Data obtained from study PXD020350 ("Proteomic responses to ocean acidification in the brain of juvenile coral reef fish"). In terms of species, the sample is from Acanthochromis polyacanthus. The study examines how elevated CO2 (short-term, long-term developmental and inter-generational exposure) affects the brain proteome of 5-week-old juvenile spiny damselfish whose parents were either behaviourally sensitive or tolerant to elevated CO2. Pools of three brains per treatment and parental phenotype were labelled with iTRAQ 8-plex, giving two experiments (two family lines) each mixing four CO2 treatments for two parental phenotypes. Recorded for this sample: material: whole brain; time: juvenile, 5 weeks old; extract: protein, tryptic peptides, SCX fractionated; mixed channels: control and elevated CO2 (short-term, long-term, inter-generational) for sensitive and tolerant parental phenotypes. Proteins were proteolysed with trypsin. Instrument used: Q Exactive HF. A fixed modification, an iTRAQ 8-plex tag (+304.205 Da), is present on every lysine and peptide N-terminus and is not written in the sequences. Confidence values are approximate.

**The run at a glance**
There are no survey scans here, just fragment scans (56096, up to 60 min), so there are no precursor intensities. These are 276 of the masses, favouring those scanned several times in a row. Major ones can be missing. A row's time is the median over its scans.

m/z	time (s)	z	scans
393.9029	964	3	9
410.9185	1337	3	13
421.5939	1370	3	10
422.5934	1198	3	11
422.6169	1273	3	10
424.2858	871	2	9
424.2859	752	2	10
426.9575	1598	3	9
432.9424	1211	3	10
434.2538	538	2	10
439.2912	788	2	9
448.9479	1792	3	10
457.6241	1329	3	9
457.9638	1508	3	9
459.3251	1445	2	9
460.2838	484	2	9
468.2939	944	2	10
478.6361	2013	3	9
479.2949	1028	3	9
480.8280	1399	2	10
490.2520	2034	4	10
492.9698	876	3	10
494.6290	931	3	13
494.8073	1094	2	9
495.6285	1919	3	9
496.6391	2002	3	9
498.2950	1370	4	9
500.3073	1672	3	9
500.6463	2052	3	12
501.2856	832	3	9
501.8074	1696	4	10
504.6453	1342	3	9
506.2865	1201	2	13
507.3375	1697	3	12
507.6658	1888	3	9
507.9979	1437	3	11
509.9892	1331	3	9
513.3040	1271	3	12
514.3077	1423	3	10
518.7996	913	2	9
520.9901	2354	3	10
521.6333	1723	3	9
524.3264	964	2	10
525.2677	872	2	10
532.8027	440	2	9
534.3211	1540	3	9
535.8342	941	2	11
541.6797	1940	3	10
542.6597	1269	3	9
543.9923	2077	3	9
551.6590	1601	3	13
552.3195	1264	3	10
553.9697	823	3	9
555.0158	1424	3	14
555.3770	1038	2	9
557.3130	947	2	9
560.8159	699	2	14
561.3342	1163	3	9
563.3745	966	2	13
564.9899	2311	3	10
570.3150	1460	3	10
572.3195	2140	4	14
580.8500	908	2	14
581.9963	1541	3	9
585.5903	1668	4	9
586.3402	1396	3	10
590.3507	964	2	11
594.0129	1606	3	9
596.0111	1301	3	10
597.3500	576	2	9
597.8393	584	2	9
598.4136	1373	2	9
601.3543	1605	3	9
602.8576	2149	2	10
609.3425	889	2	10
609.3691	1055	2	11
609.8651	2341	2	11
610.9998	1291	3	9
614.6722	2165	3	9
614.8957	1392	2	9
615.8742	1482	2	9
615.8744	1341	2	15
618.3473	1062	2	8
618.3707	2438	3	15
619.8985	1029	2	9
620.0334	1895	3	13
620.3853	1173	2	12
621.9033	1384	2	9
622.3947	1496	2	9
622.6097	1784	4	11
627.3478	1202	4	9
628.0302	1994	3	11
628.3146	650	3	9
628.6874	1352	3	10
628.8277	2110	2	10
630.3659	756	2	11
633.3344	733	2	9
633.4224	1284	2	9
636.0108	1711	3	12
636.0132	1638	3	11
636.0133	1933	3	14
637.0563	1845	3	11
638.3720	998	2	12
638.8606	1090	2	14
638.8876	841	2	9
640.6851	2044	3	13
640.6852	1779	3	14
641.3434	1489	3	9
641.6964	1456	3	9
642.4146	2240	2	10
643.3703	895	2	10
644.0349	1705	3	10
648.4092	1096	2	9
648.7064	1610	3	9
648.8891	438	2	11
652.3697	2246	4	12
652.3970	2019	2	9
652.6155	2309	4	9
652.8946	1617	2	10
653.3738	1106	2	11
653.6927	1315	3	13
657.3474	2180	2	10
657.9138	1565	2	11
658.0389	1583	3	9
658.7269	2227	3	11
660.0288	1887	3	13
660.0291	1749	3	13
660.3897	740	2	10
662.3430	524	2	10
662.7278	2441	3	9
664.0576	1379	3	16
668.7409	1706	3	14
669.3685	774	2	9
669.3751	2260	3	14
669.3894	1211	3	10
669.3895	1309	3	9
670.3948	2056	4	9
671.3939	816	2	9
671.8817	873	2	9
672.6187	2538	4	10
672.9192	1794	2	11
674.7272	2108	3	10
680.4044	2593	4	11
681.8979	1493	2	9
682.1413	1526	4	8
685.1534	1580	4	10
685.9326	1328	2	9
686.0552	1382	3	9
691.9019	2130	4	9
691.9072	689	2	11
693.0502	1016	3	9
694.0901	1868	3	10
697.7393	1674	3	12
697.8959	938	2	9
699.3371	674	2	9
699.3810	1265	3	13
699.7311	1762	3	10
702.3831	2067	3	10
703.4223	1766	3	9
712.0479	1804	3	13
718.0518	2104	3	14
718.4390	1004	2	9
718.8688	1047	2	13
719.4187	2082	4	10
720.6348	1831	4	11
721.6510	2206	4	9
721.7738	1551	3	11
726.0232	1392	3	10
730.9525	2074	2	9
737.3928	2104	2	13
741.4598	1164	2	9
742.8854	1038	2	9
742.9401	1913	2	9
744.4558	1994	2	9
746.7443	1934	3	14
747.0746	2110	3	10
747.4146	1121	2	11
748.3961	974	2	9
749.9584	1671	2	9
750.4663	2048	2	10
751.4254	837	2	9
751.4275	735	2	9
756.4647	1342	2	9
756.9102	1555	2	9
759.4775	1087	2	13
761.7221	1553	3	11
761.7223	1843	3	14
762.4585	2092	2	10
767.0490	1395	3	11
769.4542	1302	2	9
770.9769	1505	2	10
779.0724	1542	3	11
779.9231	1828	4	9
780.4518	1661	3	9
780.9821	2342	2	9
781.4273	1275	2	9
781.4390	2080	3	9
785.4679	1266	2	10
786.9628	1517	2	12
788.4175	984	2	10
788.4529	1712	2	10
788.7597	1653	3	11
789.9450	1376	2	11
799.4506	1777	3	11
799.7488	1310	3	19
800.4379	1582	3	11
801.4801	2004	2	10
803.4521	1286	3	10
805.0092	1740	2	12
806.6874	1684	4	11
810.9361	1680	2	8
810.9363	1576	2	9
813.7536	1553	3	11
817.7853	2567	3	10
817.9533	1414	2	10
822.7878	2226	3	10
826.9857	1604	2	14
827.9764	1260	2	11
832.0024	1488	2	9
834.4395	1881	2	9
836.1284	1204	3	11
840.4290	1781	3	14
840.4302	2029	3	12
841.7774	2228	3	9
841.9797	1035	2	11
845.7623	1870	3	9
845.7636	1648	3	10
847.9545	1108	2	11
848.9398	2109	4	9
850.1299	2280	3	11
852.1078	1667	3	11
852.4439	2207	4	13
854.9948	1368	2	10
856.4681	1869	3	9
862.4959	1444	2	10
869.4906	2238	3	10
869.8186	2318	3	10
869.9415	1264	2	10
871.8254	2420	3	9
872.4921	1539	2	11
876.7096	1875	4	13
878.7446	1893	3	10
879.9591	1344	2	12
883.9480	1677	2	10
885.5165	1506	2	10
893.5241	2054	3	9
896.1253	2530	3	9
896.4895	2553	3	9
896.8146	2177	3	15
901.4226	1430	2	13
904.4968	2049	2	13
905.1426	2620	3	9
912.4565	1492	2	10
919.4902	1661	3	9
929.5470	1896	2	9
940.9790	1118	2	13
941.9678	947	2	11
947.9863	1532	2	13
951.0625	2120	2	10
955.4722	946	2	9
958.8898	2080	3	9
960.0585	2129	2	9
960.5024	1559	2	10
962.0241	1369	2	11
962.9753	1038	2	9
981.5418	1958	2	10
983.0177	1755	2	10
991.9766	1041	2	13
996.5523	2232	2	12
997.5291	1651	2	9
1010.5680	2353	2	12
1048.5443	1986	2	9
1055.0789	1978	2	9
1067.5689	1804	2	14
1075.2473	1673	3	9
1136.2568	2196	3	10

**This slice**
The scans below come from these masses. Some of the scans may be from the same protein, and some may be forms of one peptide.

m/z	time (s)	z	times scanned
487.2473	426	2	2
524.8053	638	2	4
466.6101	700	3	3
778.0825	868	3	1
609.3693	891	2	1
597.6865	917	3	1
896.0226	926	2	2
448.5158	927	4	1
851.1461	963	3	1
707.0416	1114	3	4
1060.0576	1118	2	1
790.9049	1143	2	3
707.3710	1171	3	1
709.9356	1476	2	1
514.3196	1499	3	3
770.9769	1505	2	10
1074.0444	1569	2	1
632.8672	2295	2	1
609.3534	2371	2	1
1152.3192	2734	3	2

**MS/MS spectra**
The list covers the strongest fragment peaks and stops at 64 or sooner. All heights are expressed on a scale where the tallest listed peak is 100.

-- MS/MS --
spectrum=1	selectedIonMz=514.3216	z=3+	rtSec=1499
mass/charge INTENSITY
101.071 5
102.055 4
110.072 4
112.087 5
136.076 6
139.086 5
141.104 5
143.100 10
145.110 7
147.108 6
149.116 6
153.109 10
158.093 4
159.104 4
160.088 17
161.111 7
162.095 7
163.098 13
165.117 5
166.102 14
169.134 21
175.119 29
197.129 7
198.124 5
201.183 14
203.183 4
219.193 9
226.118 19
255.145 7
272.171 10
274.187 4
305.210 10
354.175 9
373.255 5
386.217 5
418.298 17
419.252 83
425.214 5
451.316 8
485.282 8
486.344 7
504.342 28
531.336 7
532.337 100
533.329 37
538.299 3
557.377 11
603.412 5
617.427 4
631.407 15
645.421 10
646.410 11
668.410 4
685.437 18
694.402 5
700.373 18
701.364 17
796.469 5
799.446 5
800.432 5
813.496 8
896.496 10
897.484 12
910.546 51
Best match: NLVPQQALVVR
Conf.: 0.99
From: Sodium/potassium-transporting ATPase subunit alpha (A0A3Q1FJ71)
Fragment matches:
| m/z | ion |
|---|---|
| 532.337 | b(2) |
| 419.252 | b(1) |
| 910.546 | y(8) |
| 175.119 | y(1) |
| 504.342 | a(2) |
| 169.134 | VP-CO internal |
| 226.118 | PQ internal |
| 685.437 | y(6) |
| 631.407 | b(3) |
| 557.377 | y(5) |
| 305.210 | tag ion |
| 354.175 | PQQ internal |
| 813.496 | y(7) |
| 197.129 | VP internal |
| 486.344 | y(4) |
| 198.124 | PQ-CO internal |
| 373.255 | y(3) |
| 425.214 | PQQA internal |
| 796.469 | y(7)-NH3 |
| 603.412 | a(3) |
| 112.087 | immonium R-NH3 |
| 101.071 | immonium Q |
| 158.093 | y(1)-NH3 |
| 668.410 | y(6)-NH3 |
| 274.187 | y(2) |
| 538.299 | PQQAL internal |

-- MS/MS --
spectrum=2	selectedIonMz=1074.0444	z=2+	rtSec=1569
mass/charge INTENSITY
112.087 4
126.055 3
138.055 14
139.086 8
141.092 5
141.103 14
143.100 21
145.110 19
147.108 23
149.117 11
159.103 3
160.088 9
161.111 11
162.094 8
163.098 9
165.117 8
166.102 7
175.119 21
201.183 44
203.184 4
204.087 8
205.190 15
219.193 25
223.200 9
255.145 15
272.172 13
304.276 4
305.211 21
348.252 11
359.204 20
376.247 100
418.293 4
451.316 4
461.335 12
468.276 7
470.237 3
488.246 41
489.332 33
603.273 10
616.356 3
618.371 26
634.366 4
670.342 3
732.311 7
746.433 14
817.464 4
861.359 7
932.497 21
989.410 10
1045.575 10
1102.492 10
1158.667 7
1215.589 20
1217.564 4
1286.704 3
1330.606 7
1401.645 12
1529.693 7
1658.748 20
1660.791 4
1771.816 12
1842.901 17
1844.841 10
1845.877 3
Best match: AIEQADLLQEEDESPR
Conf.: 0.99
From: a variant or close relative of AP-1 complex subunit sigma-2 (A0A3Q1EB01)
Fragment matches:
| m/z | ion |
|---|---|
| 376.247 | b(1) |
| 488.246 | y(4) |
| 489.332 | b(2) |
| 618.371 | b(3) |
| 305.211 | tag ion |
| 932.497 | b(6) |
| 175.119 | y(1) |
| 1658.748 | y(14) |
| 1215.589 | y(10) |
| 359.204 | y(3) |
| 255.145 | y(2)-NH3 |
| 746.433 | b(4) |
| 272.172 | y(2) |
| 1771.816 | y(15) |
| 461.335 | a(2) |
| 1401.645 | y(12) |
| 348.252 | a(1) |
| 1102.492 | y(9) |
| 603.273 | y(5) |
| 989.410 | y(8) |
| 1045.575 | b(7) |
| 1529.693 | y(13) |
| 732.311 | y(6) |
| 1158.667 | b(8) |
| 1330.606 | y(11) |
| 861.359 | y(7) |
| 112.087 | immonium R-NH3 |
| 817.464 | b(5) |
| 470.237 | y(4)-H2O |
| 1286.704 | b(9) |

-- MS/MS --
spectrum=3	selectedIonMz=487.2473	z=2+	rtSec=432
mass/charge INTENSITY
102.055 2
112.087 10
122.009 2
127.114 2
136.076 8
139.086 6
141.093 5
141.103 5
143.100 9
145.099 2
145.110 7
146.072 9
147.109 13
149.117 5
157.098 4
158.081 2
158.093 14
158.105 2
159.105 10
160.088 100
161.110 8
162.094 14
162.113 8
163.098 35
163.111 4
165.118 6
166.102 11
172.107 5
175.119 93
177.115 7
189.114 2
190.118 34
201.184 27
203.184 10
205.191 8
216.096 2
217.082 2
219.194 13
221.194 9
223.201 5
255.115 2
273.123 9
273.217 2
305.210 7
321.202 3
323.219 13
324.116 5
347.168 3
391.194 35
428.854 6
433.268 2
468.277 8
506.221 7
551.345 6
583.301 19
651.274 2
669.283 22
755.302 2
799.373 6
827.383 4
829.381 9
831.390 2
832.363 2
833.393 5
Best match: unidentified

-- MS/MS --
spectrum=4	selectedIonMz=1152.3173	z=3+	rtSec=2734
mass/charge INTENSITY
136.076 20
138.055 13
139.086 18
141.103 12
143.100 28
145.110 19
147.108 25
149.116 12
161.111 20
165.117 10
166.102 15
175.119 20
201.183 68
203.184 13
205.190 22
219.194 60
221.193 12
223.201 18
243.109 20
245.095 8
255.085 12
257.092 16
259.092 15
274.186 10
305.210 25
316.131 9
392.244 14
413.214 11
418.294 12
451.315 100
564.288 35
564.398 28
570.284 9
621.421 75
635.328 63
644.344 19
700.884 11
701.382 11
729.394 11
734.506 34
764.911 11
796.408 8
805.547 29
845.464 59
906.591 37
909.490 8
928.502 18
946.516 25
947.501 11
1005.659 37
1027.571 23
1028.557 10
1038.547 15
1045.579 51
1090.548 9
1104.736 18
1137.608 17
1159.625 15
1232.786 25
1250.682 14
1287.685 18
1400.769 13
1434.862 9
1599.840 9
Best match: unknown

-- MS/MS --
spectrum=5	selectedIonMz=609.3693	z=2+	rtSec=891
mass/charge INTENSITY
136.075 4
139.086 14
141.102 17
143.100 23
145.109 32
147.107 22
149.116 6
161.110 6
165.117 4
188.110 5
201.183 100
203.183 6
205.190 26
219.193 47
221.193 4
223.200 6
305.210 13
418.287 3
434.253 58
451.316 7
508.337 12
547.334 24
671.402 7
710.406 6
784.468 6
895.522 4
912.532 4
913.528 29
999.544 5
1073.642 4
Best match: unassigned

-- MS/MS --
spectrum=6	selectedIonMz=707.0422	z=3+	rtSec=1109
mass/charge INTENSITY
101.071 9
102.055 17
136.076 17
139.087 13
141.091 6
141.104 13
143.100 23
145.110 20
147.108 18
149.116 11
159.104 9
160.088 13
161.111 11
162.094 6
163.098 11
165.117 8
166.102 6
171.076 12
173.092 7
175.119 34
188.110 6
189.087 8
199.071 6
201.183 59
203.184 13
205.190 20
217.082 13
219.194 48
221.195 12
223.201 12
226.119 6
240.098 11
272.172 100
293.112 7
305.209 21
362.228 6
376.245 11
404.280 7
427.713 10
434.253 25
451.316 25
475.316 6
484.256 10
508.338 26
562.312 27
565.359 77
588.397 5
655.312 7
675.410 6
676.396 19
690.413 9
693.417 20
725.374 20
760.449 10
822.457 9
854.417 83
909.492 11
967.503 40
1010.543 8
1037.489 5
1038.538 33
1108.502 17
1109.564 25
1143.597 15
Best match: EQYELAATSEQGGK
Conf.: 0.99
From: Sodium/potassium-transporting ATPase subunit alpha (A0A3Q1FJ71)
Fragment matches:
| m/z | ion |
|---|---|
| 854.417 | b(4) |
| 565.359 | y(3) |
| 967.503 | b(5) |
| 1038.538 | b(6) |
| 562.312 | b(2) |
| 508.338 | y(2) |
| 1109.564 | b(7) |
| 451.316 | y(1) |
| 434.253 | b(1) |
| 305.209 | tag ion |
| 725.374 | b(3) |
| 693.417 | y(4) |
| 676.396 | y(4)-NH3 |
| 102.055 | immonium E |
| 136.076 | immonium Y |
| 909.492 | y(6) |
| 822.457 | y(5) |
| 101.071 | immonium Q |
| 1010.543 | y(7) |
| 675.410 | y(4)-H2O |

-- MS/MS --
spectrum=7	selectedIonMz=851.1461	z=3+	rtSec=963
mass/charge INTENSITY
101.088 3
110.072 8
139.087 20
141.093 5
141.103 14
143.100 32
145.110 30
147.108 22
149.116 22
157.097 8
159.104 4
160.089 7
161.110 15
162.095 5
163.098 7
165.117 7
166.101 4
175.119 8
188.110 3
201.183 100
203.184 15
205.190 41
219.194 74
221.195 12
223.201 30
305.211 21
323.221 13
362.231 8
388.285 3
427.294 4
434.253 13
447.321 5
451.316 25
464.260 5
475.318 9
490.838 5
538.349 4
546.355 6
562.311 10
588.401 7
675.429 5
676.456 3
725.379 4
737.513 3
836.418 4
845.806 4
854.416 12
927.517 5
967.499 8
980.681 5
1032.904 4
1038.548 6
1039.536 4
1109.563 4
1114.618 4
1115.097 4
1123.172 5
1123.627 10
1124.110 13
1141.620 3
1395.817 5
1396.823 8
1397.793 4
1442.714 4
Compared with scan 6, this peptide measures about 432.31 Da heavier. The peaks in common include scan 6's b(1), b(2), b(3), b(4), b(5), b(7) and y(1).
Best match: EQYELAATSEQGGKK
Conf.: 0.90
From: Sodium/potassium-transporting ATPase subunit alpha (A0A3Q1FJ71)
Fragment matches:
| m/z | ion |
|---|---|
| 451.316 | y(1) |
| 305.211 | tag ion |
| 434.253 | b(1) |
| 854.416 | b(4) |
| 562.311 | b(2) |
| 967.499 | b(5) |
| 1109.563 | b(7) |
| 725.379 | b(3) |

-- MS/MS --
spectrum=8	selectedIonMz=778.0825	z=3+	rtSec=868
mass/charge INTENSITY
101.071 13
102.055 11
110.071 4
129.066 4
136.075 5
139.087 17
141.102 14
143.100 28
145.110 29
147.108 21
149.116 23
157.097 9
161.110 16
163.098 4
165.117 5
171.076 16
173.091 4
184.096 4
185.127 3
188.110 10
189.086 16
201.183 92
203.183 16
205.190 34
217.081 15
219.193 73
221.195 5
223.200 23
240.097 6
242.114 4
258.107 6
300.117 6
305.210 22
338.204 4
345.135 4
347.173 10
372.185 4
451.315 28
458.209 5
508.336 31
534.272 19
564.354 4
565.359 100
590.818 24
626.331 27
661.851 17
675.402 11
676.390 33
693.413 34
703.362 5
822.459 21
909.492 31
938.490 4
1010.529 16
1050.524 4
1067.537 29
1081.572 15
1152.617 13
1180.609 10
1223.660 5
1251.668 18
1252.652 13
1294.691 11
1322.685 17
Against scan 6, this peptide measures about 213.12 Da heavier. Shared peaks include scan 6's y(1), y(2), y(3), y(4), y(5), y(6) and y(7). Moved by the same mass: that scan's b(3) to 938.490 (b(5) here), b(4) to 1067.537 (b(6) here), b(5) to 1180.609 (b(7) here), b(6) to 1251.668 (b(8) here), b(7) to 1322.685 (b(9) here).
Best match: GREQYELAATSEQGGK
Conf.: 0.99
From: Sodium/potassium-transporting ATPase subunit alpha (A0A3Q1FJ71)
Fragment matches:
| m/z | ion |
|---|---|
| 565.359 | y(3) |
| 693.413 | y(4) |
| 676.390 | y(4)-NH3 |
| 909.492 | y(6) |
| 508.336 | y(2) |
| 1067.537 | b(6) |
| 451.315 | y(1) |
| 626.331 | b(8)(2+) |
| 590.818 | b(7)(2+) |
| 305.210 | tag ion |
| 822.459 | y(5) |
| 534.272 | b(6)(2+) |
| 1251.668 | b(8) |
| 1322.685 | b(9) |
| 661.851 | b(9)(2+) |
| 171.076 | TS-H2O internal |
| 189.086 | TS internal |
| 1010.529 | y(7) |
| 217.081 | SE internal |
| 1081.572 | y(8) |
| 101.071 | immonium Q |
| 1152.617 | y(9) |
| 675.402 | y(4)-H2O |
| 102.055 | immonium E |
| 1294.691 | a(9) |
| 1180.609 | b(7) |
| 240.097 | EQ-H2O internal |
| 258.107 | EQ internal |
| 136.075 | immonium Y |
| 1223.660 | a(8) |
| 703.362 | b(10)-H2O(2+) |
| 938.490 | b(5) |
| 173.091 | AT internal |
| 1050.524 | b(6)-NH3 |
| 185.127 | LA internal |

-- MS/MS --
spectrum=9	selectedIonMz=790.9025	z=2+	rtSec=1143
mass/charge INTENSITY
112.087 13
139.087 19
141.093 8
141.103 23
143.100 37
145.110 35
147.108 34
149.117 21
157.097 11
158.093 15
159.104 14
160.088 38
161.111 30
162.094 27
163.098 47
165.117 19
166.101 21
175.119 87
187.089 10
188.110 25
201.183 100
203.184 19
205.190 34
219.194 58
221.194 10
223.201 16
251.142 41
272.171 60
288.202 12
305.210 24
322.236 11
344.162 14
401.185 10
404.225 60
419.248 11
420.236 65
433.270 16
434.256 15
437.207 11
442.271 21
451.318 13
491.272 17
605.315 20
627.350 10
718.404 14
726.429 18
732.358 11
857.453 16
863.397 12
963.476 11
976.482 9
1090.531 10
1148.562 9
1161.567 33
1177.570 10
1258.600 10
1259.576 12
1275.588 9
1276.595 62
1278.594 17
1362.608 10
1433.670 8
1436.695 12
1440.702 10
Best match: DANLMNVDQTR
Conf.: 0.99
From: GDP-L-fucose synthase (A0A3Q1FHL7)
Fragment matches:
| m/z | ion |
|---|---|
| 175.119 | y(1) |
| 420.236 | b(1) |
| 404.225 | y(3) |
| 1161.567 | y(10) |
| 305.210 | tag ion |
| 605.315 | b(3) |
| 491.272 | b(2) |
| 158.093 | y(1)-NH3 |
| 718.404 | b(4) |
| 112.087 | immonium R-NH3 |
| 863.397 | y(7) |
| 732.358 | y(6) |
| 963.476 | b(6) |
| 1177.570 | b(8) |
| 1090.531 | y(9) |
| 976.482 | y(8) |

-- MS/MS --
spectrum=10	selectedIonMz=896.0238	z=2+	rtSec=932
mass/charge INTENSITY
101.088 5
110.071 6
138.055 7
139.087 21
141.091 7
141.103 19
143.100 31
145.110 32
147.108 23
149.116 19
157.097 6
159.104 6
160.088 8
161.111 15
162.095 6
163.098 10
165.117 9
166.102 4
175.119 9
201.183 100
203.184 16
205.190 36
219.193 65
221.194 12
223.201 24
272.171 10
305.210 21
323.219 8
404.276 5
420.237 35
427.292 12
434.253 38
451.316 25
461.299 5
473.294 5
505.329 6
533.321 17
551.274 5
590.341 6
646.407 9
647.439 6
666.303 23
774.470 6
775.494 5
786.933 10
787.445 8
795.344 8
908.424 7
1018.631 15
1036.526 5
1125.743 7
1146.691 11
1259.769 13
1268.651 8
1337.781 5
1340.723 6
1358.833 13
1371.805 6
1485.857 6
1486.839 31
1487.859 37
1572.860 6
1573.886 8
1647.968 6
Best match: DMDELKK
Conf.: 0.90
From: Sodium/potassium-transporting ATPase subunit alpha (A0A3Q1FJ71)
Fragment matches:
| m/z | ion |
|---|---|
| 420.237 | b(1) |
| 451.316 | y(1) |
| 666.303 | b(3) |
| 305.210 | tag ion |
| 795.344 | b(4) |
| 908.424 | b(5) |
| 1125.743 | y(4) |
| 1371.805 | y(6) |
| 1340.723 | b(6) |
| 551.274 | b(2) |

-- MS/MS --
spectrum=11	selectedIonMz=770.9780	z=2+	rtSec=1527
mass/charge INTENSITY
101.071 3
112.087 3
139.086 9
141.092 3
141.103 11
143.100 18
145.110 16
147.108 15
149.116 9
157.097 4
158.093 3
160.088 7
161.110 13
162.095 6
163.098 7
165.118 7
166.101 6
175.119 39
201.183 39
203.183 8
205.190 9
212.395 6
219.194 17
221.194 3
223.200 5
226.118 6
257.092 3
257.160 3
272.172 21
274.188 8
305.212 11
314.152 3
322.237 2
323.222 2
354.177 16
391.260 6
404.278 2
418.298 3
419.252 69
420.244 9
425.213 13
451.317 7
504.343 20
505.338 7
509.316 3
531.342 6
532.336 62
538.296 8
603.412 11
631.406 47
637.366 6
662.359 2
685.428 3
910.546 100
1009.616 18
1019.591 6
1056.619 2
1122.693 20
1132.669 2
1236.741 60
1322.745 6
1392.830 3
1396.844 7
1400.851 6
Same neutral mass as scan 1, at another charge and at about the same time. Recurring here: scan 1's b(1), b(2), b(3), y(1), y(2), y(6) and y(8).
Best match: NLVPQQALVVR
Conf.: 0.99
From: Sodium/potassium-transporting ATPase subunit alpha (A0A3Q1FJ71)
Fragment matches:
| m/z | ion |
|---|---|
| 910.546 | y(8) |
| 419.252 | b(1) |
| 532.336 | b(2) |
| 631.406 | b(3) |
| 175.119 | y(1) |
| 504.343 | a(2) |
| 1122.693 | y(10) |
| 1009.616 | y(9) |
| 354.177 | PQQ internal |
| 425.213 | PQQA internal |
| 305.212 | tag ion |
| 603.412 | a(3) |
| 538.296 | PQQAL internal |
| 274.188 | y(2) |
| 226.118 | PQ internal |
| 637.366 | PQQALV internal |
| 391.260 | a(1) |
| 257.160 | y(2)-NH3 |
| 685.428 | y(6) |
| 101.071 | immonium Q |
| 112.087 | immonium R-NH3 |
| 158.093 | y(1)-NH3 |

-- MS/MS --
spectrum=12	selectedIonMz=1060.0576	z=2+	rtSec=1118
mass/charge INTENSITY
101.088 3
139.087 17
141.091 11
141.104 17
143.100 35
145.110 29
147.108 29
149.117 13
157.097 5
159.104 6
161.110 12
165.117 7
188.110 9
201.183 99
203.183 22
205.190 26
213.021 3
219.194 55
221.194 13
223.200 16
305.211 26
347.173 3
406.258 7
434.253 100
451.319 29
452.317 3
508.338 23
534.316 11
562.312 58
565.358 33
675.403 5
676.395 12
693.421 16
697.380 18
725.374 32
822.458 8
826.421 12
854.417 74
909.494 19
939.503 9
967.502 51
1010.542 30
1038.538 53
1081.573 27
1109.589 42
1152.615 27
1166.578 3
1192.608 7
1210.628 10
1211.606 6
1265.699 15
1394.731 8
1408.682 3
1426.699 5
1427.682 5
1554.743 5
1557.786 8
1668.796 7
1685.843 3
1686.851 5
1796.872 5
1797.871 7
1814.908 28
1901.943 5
The same neutral mass as scan 6, in a different charge state and at about the same time. The peaks in common include that scan's b(7), y(1), y(2), y(3), y(4), y(5), y(6) and y(7).
Best match: EQYELAATSEQGGK
Conf.: 0.99
From: Sodium/potassium-transporting ATPase subunit alpha (A0A3Q1FJ71)
Fragment matches:
| m/z | ion |
|---|---|
| 434.253 | b(1) |
| 854.417 | b(4) |
| 562.312 | b(2) |
| 1038.538 | b(6) |
| 967.502 | b(5) |
| 1109.589 | b(7) |
| 565.358 | y(3) |
| 725.374 | b(3) |
| 1010.542 | y(7) |
| 451.319 | y(1) |
| 1152.615 | y(9) |
| 1081.573 | y(8) |
| 305.211 | tag ion |
| 508.338 | y(2) |
| 909.494 | y(6) |
| 697.380 | a(3) |
| 693.421 | y(4) |
| 1265.699 | y(10) |
| 676.395 | y(4)-NH3 |
| 826.421 | a(4) |
| 534.316 | a(2) |
| 1210.628 | b(8) |
| 939.503 | a(5) |
| 1394.731 | y(11) |
| 1557.786 | y(12) |
| 822.458 | y(5) |
| 406.258 | a(1) |
| 1668.796 | b(13) |
| 1192.608 | b(8)-H2O |
| 1554.743 | b(11) |
| 1426.699 | b(10) |
| 675.403 | y(4)-H2O |
| 1686.851 | y(13) iso1 |
| 1685.843 | y(13) |
| 1408.682 | b(10)-H2O |

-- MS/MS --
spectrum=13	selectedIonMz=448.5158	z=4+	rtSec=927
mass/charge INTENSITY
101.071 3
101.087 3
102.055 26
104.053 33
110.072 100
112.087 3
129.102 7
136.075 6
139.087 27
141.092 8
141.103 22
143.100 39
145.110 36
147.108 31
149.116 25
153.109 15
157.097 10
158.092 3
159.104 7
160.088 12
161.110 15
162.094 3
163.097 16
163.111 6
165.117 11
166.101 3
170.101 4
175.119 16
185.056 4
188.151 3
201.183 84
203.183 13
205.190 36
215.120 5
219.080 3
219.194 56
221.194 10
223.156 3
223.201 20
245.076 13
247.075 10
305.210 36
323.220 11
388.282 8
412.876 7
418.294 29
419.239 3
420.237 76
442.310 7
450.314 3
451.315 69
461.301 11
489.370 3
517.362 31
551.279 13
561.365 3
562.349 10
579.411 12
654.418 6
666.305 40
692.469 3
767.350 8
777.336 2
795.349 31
Same neutral mass as scan 10, at another charge and at about the same time. Recurring here: that scan's b(1), b(2), b(3), b(4) and y(1).
Best match: DMDELKK
Conf.: 0.99
From: Sodium/potassium-transporting ATPase subunit alpha (A0A3Q1FJ71)
Fragment matches:
| m/z | ion |
|---|---|
| 420.237 | b(1) |
| 451.315 | y(1) |
| 666.305 | b(3) |
| 305.210 | tag ion |
| 104.053 | immonium M |
| 795.349 | b(4) |
| 102.055 | immonium E |
| 551.279 | b(2) |
| 767.350 | a(4) |
| 442.310 | y(2)(2+) |
| 777.336 | b(4)-H2O |

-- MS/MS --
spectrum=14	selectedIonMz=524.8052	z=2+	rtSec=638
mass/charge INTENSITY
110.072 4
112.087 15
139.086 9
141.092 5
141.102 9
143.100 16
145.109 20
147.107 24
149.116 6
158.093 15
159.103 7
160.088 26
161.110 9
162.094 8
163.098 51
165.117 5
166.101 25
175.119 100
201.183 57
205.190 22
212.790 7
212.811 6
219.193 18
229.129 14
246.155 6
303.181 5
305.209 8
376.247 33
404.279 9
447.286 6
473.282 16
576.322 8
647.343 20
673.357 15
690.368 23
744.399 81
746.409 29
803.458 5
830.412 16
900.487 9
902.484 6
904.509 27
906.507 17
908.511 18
Best match: AAENLAR
Conf.: 0.99
From: Sodium/potassium-transporting ATPase subunit alpha (A0A3Q1FJ71)
Fragment matches:
| m/z | ion |
|---|---|
| 175.119 | y(1) |
| 376.247 | b(1) |
| 690.368 | b(4) |
| 473.282 | y(4) |
| 673.357 | y(6) |
| 112.087 | immonium R-NH3 |
| 158.093 | y(1)-NH3 |
| 229.129 | y(2)-NH3 |
| 305.209 | tag ion |
| 576.322 | b(3) |
| 447.286 | b(2) |
| 246.155 | y(2) |
| 803.458 | b(5) |

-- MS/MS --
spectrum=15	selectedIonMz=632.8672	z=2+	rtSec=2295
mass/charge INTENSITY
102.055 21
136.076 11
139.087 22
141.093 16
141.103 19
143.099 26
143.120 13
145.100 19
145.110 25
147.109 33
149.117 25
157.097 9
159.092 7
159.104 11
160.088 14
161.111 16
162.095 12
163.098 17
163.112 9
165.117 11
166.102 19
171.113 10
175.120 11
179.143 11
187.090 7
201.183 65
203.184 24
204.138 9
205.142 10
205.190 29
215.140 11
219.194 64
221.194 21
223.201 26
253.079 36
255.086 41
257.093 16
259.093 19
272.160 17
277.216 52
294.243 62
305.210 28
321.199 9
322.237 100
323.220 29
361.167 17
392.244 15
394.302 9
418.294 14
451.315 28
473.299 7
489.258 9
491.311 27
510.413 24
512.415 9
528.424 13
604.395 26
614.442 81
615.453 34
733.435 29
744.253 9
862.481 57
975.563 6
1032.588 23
Best match: SVLEEIGLT
Conf.: 0.99
From: AP-1 complex subunit sigma-2 (A0A3Q1EB01)
Fragment matches:
| m/z | ion |
|---|---|
| 862.481 | b(5) |
| 733.435 | b(4) |
| 305.210 | tag ion |
| 491.311 | b(2) |
| 604.395 | b(3) |
| 1032.588 | b(7) |
| 102.055 | y(1)-H2O |
| 272.160 | y(3)-H2O |
| 392.244 | b(1) |
| 215.140 | y(2)-H2O |
| 473.299 | b(2)-H2O |
| 975.563 | b(6) |

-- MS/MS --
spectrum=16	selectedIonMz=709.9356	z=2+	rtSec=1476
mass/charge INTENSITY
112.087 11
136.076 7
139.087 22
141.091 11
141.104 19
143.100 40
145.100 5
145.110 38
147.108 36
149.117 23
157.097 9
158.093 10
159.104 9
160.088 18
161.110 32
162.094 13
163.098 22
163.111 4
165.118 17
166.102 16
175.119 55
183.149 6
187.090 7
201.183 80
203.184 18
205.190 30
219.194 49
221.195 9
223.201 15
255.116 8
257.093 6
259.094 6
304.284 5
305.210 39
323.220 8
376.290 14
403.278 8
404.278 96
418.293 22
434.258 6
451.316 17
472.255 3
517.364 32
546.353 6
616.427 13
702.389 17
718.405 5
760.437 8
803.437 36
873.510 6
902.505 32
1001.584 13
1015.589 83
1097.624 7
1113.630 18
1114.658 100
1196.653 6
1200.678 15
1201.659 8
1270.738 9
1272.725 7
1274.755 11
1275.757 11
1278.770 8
Best match: VLVTGGSGLVGR
Conf.: 0.90
From: GDP-L-fucose synthase (A0A3Q1FHL7)
Fragment matches:
| m/z | ion |
|---|---|
| 404.278 | b(1) |
| 1015.589 | y(11) |
| 175.119 | y(1) |
| 305.210 | tag ion |
| 803.437 | y(9) |
| 517.364 | b(2) |
| 902.505 | y(10) |
| 702.389 | y(8) |
| 376.290 | a(1) |
| 616.427 | b(3) |
| 112.087 | immonium R-NH3 |
| 158.093 | y(1)-NH3 |

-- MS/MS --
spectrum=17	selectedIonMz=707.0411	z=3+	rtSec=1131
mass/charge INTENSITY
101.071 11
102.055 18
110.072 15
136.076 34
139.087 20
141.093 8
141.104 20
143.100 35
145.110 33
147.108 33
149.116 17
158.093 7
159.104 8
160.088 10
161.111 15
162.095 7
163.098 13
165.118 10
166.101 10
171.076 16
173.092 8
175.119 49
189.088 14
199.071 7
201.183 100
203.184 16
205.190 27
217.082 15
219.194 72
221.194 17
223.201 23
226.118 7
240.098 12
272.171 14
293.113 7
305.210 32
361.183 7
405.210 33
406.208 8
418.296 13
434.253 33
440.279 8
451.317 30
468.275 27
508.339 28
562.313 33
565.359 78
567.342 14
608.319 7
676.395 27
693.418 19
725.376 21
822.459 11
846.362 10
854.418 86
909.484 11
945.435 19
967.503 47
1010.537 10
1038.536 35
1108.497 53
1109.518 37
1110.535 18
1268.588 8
The same neutral mass as scan 12, at another charge and at about the same time. The peaks in common include scan 12's b(6), y(1), y(2), y(3), y(4), y(5), y(6) and y(7).
Best match: EQYELAATSEQGGK
Conf.: 0.99
From: Sodium/potassium-transporting ATPase subunit alpha (A0A3Q1FJ71)
Fragment matches:
| m/z | ion |
|---|---|
| 854.418 | b(4) |
| 565.359 | y(3) |
| 967.503 | b(5) |
| 1038.536 | b(6) |
| 136.076 | immonium Y |
| 434.253 | b(1) |
| 562.313 | b(2) |
| 305.210 | tag ion |
| 451.317 | y(1) |
| 508.339 | y(2) |
| 676.395 | y(4)-NH3 |
| 725.376 | b(3) |
| 693.418 | y(4) |
| 102.055 | immonium E |
| 909.484 | y(6) |
| 101.071 | immonium Q |
| 822.459 | y(5) |
| 1010.537 | y(7) |

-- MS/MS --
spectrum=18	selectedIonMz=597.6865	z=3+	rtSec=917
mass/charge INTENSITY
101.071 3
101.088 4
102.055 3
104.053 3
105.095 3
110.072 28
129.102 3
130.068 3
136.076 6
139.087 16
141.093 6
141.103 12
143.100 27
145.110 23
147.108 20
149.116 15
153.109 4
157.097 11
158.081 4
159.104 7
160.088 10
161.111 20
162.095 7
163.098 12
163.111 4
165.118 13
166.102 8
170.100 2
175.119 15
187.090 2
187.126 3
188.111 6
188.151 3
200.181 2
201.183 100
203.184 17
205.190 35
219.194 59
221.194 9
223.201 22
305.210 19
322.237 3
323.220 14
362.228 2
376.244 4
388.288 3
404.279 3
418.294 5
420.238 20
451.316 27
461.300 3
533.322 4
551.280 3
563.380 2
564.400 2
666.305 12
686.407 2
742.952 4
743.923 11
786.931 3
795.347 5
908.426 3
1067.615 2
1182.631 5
Same neutral mass as scan 13, in a different charge state and at about the same time. Shared peaks include scan 13's b(1), b(2), b(3), b(4) and y(1).
Best match: DMDELKK
Conf.: 0.90
From: Sodium/potassium-transporting ATPase subunit alpha (A0A3Q1FJ71)
Fragment matches:
| m/z | ion |
|---|---|
| 451.316 | y(1) |
| 420.238 | b(1) |
| 305.210 | tag ion |
| 666.305 | b(3) |
| 795.347 | b(4) |
| 908.426 | b(5) |
| 104.053 | immonium M |
| 551.280 | b(2) |
| 102.055 | immonium E |
| 686.407 | y(6)(2+) |
| 563.380 | y(4)(2+) |

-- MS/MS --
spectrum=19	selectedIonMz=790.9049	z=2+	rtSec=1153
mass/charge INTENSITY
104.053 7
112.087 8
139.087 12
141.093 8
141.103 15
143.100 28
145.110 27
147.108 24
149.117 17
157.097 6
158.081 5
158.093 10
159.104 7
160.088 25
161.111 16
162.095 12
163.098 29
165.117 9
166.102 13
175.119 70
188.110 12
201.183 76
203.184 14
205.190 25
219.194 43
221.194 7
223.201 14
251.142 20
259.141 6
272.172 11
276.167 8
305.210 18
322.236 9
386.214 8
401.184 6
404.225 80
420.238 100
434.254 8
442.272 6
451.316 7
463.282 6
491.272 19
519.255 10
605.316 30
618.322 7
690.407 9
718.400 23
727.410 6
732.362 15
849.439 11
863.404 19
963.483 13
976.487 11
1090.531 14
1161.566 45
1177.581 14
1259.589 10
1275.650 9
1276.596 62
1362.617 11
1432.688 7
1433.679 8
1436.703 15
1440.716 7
Same precursor as scan 9 and at about the same time. Recurring here: that scan's b(8), y(1), y(3), y(6), y(7), y(8), y(9) and y(10).
Best match: DANLMNVDQTR
Conf.: 0.99
From: GDP-L-fucose synthase (A0A3Q1FHL7)
Fragment matches:
| m/z | ion |
|---|---|
| 420.238 | b(1) |
| 404.225 | y(3) |
| 175.119 | y(1) |
| 1161.566 | y(10) |
| 605.316 | b(3) |
| 718.400 | b(4) |
| 863.404 | y(7) |
| 491.272 | b(2) |
| 305.210 | tag ion |
| 732.362 | y(6) |
| 1090.531 | y(9) |
| 1177.581 | b(8) |
| 963.483 | b(6) |
| 976.487 | y(8) |
| 849.439 | b(5) |
| 158.093 | y(1)-NH3 |
| 519.255 | y(4) |
| 690.407 | a(4) |
| 112.087 | immonium R-NH3 |
| 276.167 | y(2) |
| 386.214 | y(3)-H2O |
| 104.053 | immonium M |
| 618.322 | y(5) |
| 259.141 | y(2)-NH3 |
| 463.282 | a(2) |

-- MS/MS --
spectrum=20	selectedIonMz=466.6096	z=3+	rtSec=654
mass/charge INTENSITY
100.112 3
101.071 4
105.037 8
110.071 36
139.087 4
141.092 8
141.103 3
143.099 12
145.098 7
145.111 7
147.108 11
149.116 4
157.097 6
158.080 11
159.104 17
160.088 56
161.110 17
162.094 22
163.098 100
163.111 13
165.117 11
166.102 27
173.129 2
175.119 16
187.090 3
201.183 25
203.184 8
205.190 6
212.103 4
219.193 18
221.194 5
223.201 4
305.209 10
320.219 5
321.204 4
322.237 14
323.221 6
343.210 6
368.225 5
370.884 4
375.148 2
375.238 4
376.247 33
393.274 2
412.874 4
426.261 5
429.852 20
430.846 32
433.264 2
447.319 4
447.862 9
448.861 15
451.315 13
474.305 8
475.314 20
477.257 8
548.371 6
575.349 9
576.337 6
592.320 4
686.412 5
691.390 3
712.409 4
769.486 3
Best match: AVPNHTVTVR
Conf.: 0.99
From: poly(ADP-ribose) glycohydrolase (A0A3Q1GAF7)
Fragment matches:
| m/z | ion |
|---|---|
| 110.071 | immonium H |
| 376.247 | b(1) |
| 475.314 | b(2) |
| 175.119 | y(1) |
| 305.209 | tag ion |
| 575.349 | y(5) |
| 474.305 | y(4) |
| 686.412 | b(4) |
| 375.238 | y(3) |
| 447.319 | a(2) |
| 712.409 | y(6) |

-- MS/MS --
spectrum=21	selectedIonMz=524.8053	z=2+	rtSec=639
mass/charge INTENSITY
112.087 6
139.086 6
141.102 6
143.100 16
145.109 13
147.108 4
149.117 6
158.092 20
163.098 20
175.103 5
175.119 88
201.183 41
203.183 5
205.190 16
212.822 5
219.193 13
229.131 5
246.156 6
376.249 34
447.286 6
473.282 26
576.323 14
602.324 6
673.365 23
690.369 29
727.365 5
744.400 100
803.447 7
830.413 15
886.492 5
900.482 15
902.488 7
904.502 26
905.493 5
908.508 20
The same precursor as scan 14 and at about the same time. Shared peaks include scan 14's b(2), b(3), b(4), b(5), y(1), y(2), y(4) and y(6).
Best match: AAENLAR
Conf.: 0.99
From: Sodium/potassium-transporting ATPase subunit alpha (A0A3Q1FJ71)
Fragment matches:
| m/z | ion |
|---|---|
| 175.119 | y(1) |
| 376.249 | b(1) |
| 690.369 | b(4) |
| 473.282 | y(4) |
| 673.365 | y(6) |
| 158.092 | y(1)-NH3 |
| 576.323 | b(3) |
| 803.447 | b(5) |
| 112.087 | immonium R-NH3 |
| 602.324 | y(5) |
| 246.156 | y(2) |
| 447.286 | b(2) |
| 229.131 | y(2)-NH3 |

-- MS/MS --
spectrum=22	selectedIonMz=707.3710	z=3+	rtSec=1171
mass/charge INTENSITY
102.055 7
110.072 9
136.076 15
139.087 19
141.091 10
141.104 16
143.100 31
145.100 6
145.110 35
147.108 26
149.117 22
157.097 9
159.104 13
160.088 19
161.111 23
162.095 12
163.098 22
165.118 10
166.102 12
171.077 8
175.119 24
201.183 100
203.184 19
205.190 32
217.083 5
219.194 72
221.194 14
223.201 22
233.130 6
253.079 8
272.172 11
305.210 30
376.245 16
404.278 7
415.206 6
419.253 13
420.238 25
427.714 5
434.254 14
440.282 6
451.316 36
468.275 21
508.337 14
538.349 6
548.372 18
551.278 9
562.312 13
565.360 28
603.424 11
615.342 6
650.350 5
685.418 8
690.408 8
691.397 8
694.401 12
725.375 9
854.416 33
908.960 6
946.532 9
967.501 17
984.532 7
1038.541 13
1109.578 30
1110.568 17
Compared with scan 6, this peptide measures about 0.99 Da heavier. Recurring here: that scan's b(3), b(4), b(5), b(6), b(7), y(1), y(2) and y(3). Moved by the same mass: that scan's y(4) to 694.401.
Best match: EQYELAATSEQ[Deamidated]GGK
Conf.: 0.98
From: Sodium/potassium-transporting ATPase subunit alpha (A0A3Q1FJ71)
Fragment matches:
| m/z | ion |
|---|---|
| 451.316 | y(1) |
| 854.416 | b(4) |
| 305.210 | tag ion |
| 1109.578 | b(7) |
| 565.360 | y(3) |
| 967.501 | b(5) |
| 136.076 | immonium Y |
| 434.254 | b(1) |
| 508.337 | y(2) |
| 562.312 | b(2) |
| 1038.541 | b(6) |
| 694.401 | y(4) |
| 725.375 | b(3) |
| 102.055 | immonium E |

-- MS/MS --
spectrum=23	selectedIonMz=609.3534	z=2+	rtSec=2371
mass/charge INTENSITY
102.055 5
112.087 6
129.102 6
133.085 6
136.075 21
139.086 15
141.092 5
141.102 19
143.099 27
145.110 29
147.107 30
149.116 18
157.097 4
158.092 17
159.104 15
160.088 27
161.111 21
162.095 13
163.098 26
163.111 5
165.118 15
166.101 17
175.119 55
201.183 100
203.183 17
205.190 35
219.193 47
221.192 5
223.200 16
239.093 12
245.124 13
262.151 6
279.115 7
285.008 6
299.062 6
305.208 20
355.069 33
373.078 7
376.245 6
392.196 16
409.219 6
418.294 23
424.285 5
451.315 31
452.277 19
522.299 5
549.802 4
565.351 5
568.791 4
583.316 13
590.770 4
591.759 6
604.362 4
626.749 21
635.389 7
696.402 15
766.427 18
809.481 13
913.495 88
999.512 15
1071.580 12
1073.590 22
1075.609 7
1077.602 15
Best match: FMLLFSR
Conf.: 0.99
From: AP-1 complex subunit sigma-2 (A0A3Q1EB01)
Fragment matches:
| m/z | ion |
|---|---|
| 175.119 | y(1) |
| 452.277 | b(1) |
| 766.427 | y(6) |
| 158.092 | y(1)-NH3 |
| 392.196 | y(3)-NH3 |
| 696.402 | b(3) |
| 809.481 | b(4) |
| 245.124 | y(2)-NH3 |
| 583.316 | b(2) |
| 635.389 | y(5) |
| 112.087 | immonium R-NH3 |
| 409.219 | y(3) |
| 262.151 | y(2) |
| 522.299 | y(4) |
| 424.285 | a(1) |

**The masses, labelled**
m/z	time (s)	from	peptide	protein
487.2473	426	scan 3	not assigned	-
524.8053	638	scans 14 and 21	AAENLAR	Sodium/potassium-transporting ATPase subunit alpha (A0A3Q1FJ71)
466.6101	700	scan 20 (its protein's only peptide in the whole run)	AVPNHTVTVR	poly(ADP-ribose) glycohydrolase (A0A3Q1GAF7) (rests on one peptide)
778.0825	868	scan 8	GREQYELAATSEQGGK	Sodium/potassium-transporting ATPase subunit alpha (A0A3Q1FJ71)
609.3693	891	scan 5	not assigned	-
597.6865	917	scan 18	DMDELKK	Sodium/potassium-transporting ATPase subunit alpha (A0A3Q1FJ71)
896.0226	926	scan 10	DMDELKK	Sodium/potassium-transporting ATPase subunit alpha (A0A3Q1FJ71)
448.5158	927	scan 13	DMDELKK	Sodium/potassium-transporting ATPase subunit alpha (A0A3Q1FJ71)
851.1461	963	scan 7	EQYELAATSEQGGKK	Sodium/potassium-transporting ATPase subunit alpha (A0A3Q1FJ71)
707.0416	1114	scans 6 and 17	EQYELAATSEQGGK	Sodium/potassium-transporting ATPase subunit alpha (A0A3Q1FJ71)
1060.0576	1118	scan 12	EQYELAATSEQGGK	Sodium/potassium-transporting ATPase subunit alpha (A0A3Q1FJ71)
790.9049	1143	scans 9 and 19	DANLMNVDQTR	GDP-L-fucose synthase (A0A3Q1FHL7)
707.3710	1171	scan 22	EQYELAATSEQ[Deamidated]GGK	Sodium/potassium-transporting ATPase subunit alpha (A0A3Q1FJ71)
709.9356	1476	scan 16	VLVTGGSGLVGR	GDP-L-fucose synthase (A0A3Q1FHL7)
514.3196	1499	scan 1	NLVPQQALVVR	Sodium/potassium-transporting ATPase subunit alpha (A0A3Q1FJ71)
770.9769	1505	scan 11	NLVPQQALVVR	Sodium/potassium-transporting ATPase subunit alpha (A0A3Q1FJ71)
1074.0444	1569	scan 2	AIEQADLLQEEDESPR	a variant or close relative of AP-1 complex subunit sigma-2 (A0A3Q1EB01)
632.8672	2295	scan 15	SVLEEIGLT	AP-1 complex subunit sigma-2 (A0A3Q1EB01)
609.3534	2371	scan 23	FMLLFSR	AP-1 complex subunit sigma-2 (A0A3Q1EB01)
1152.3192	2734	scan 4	not assigned	-

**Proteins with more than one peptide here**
- Scans 1, 6, 7, 8, 10, 11, 12, 13, 14, 17, 18, 21 and 22: 6 peptides of Sodium/potassium-transporting ATPase subunit alpha (A0A3Q1FJ71). These scans cover residues 6-22, 32-38, 61-67 and 160-170 of its 990 residues.
- Scans 2, 15 and 23: 3 peptides of AP-1 complex subunit sigma-2 (A0A3Q1EB01) or of its close relatives.
- Scans 9, 16 and 19: 2 peptides of GDP-L-fucose synthase (A0A3Q1FHL7). These scans cover residues 13-24 and 49-59 of its 314 residues.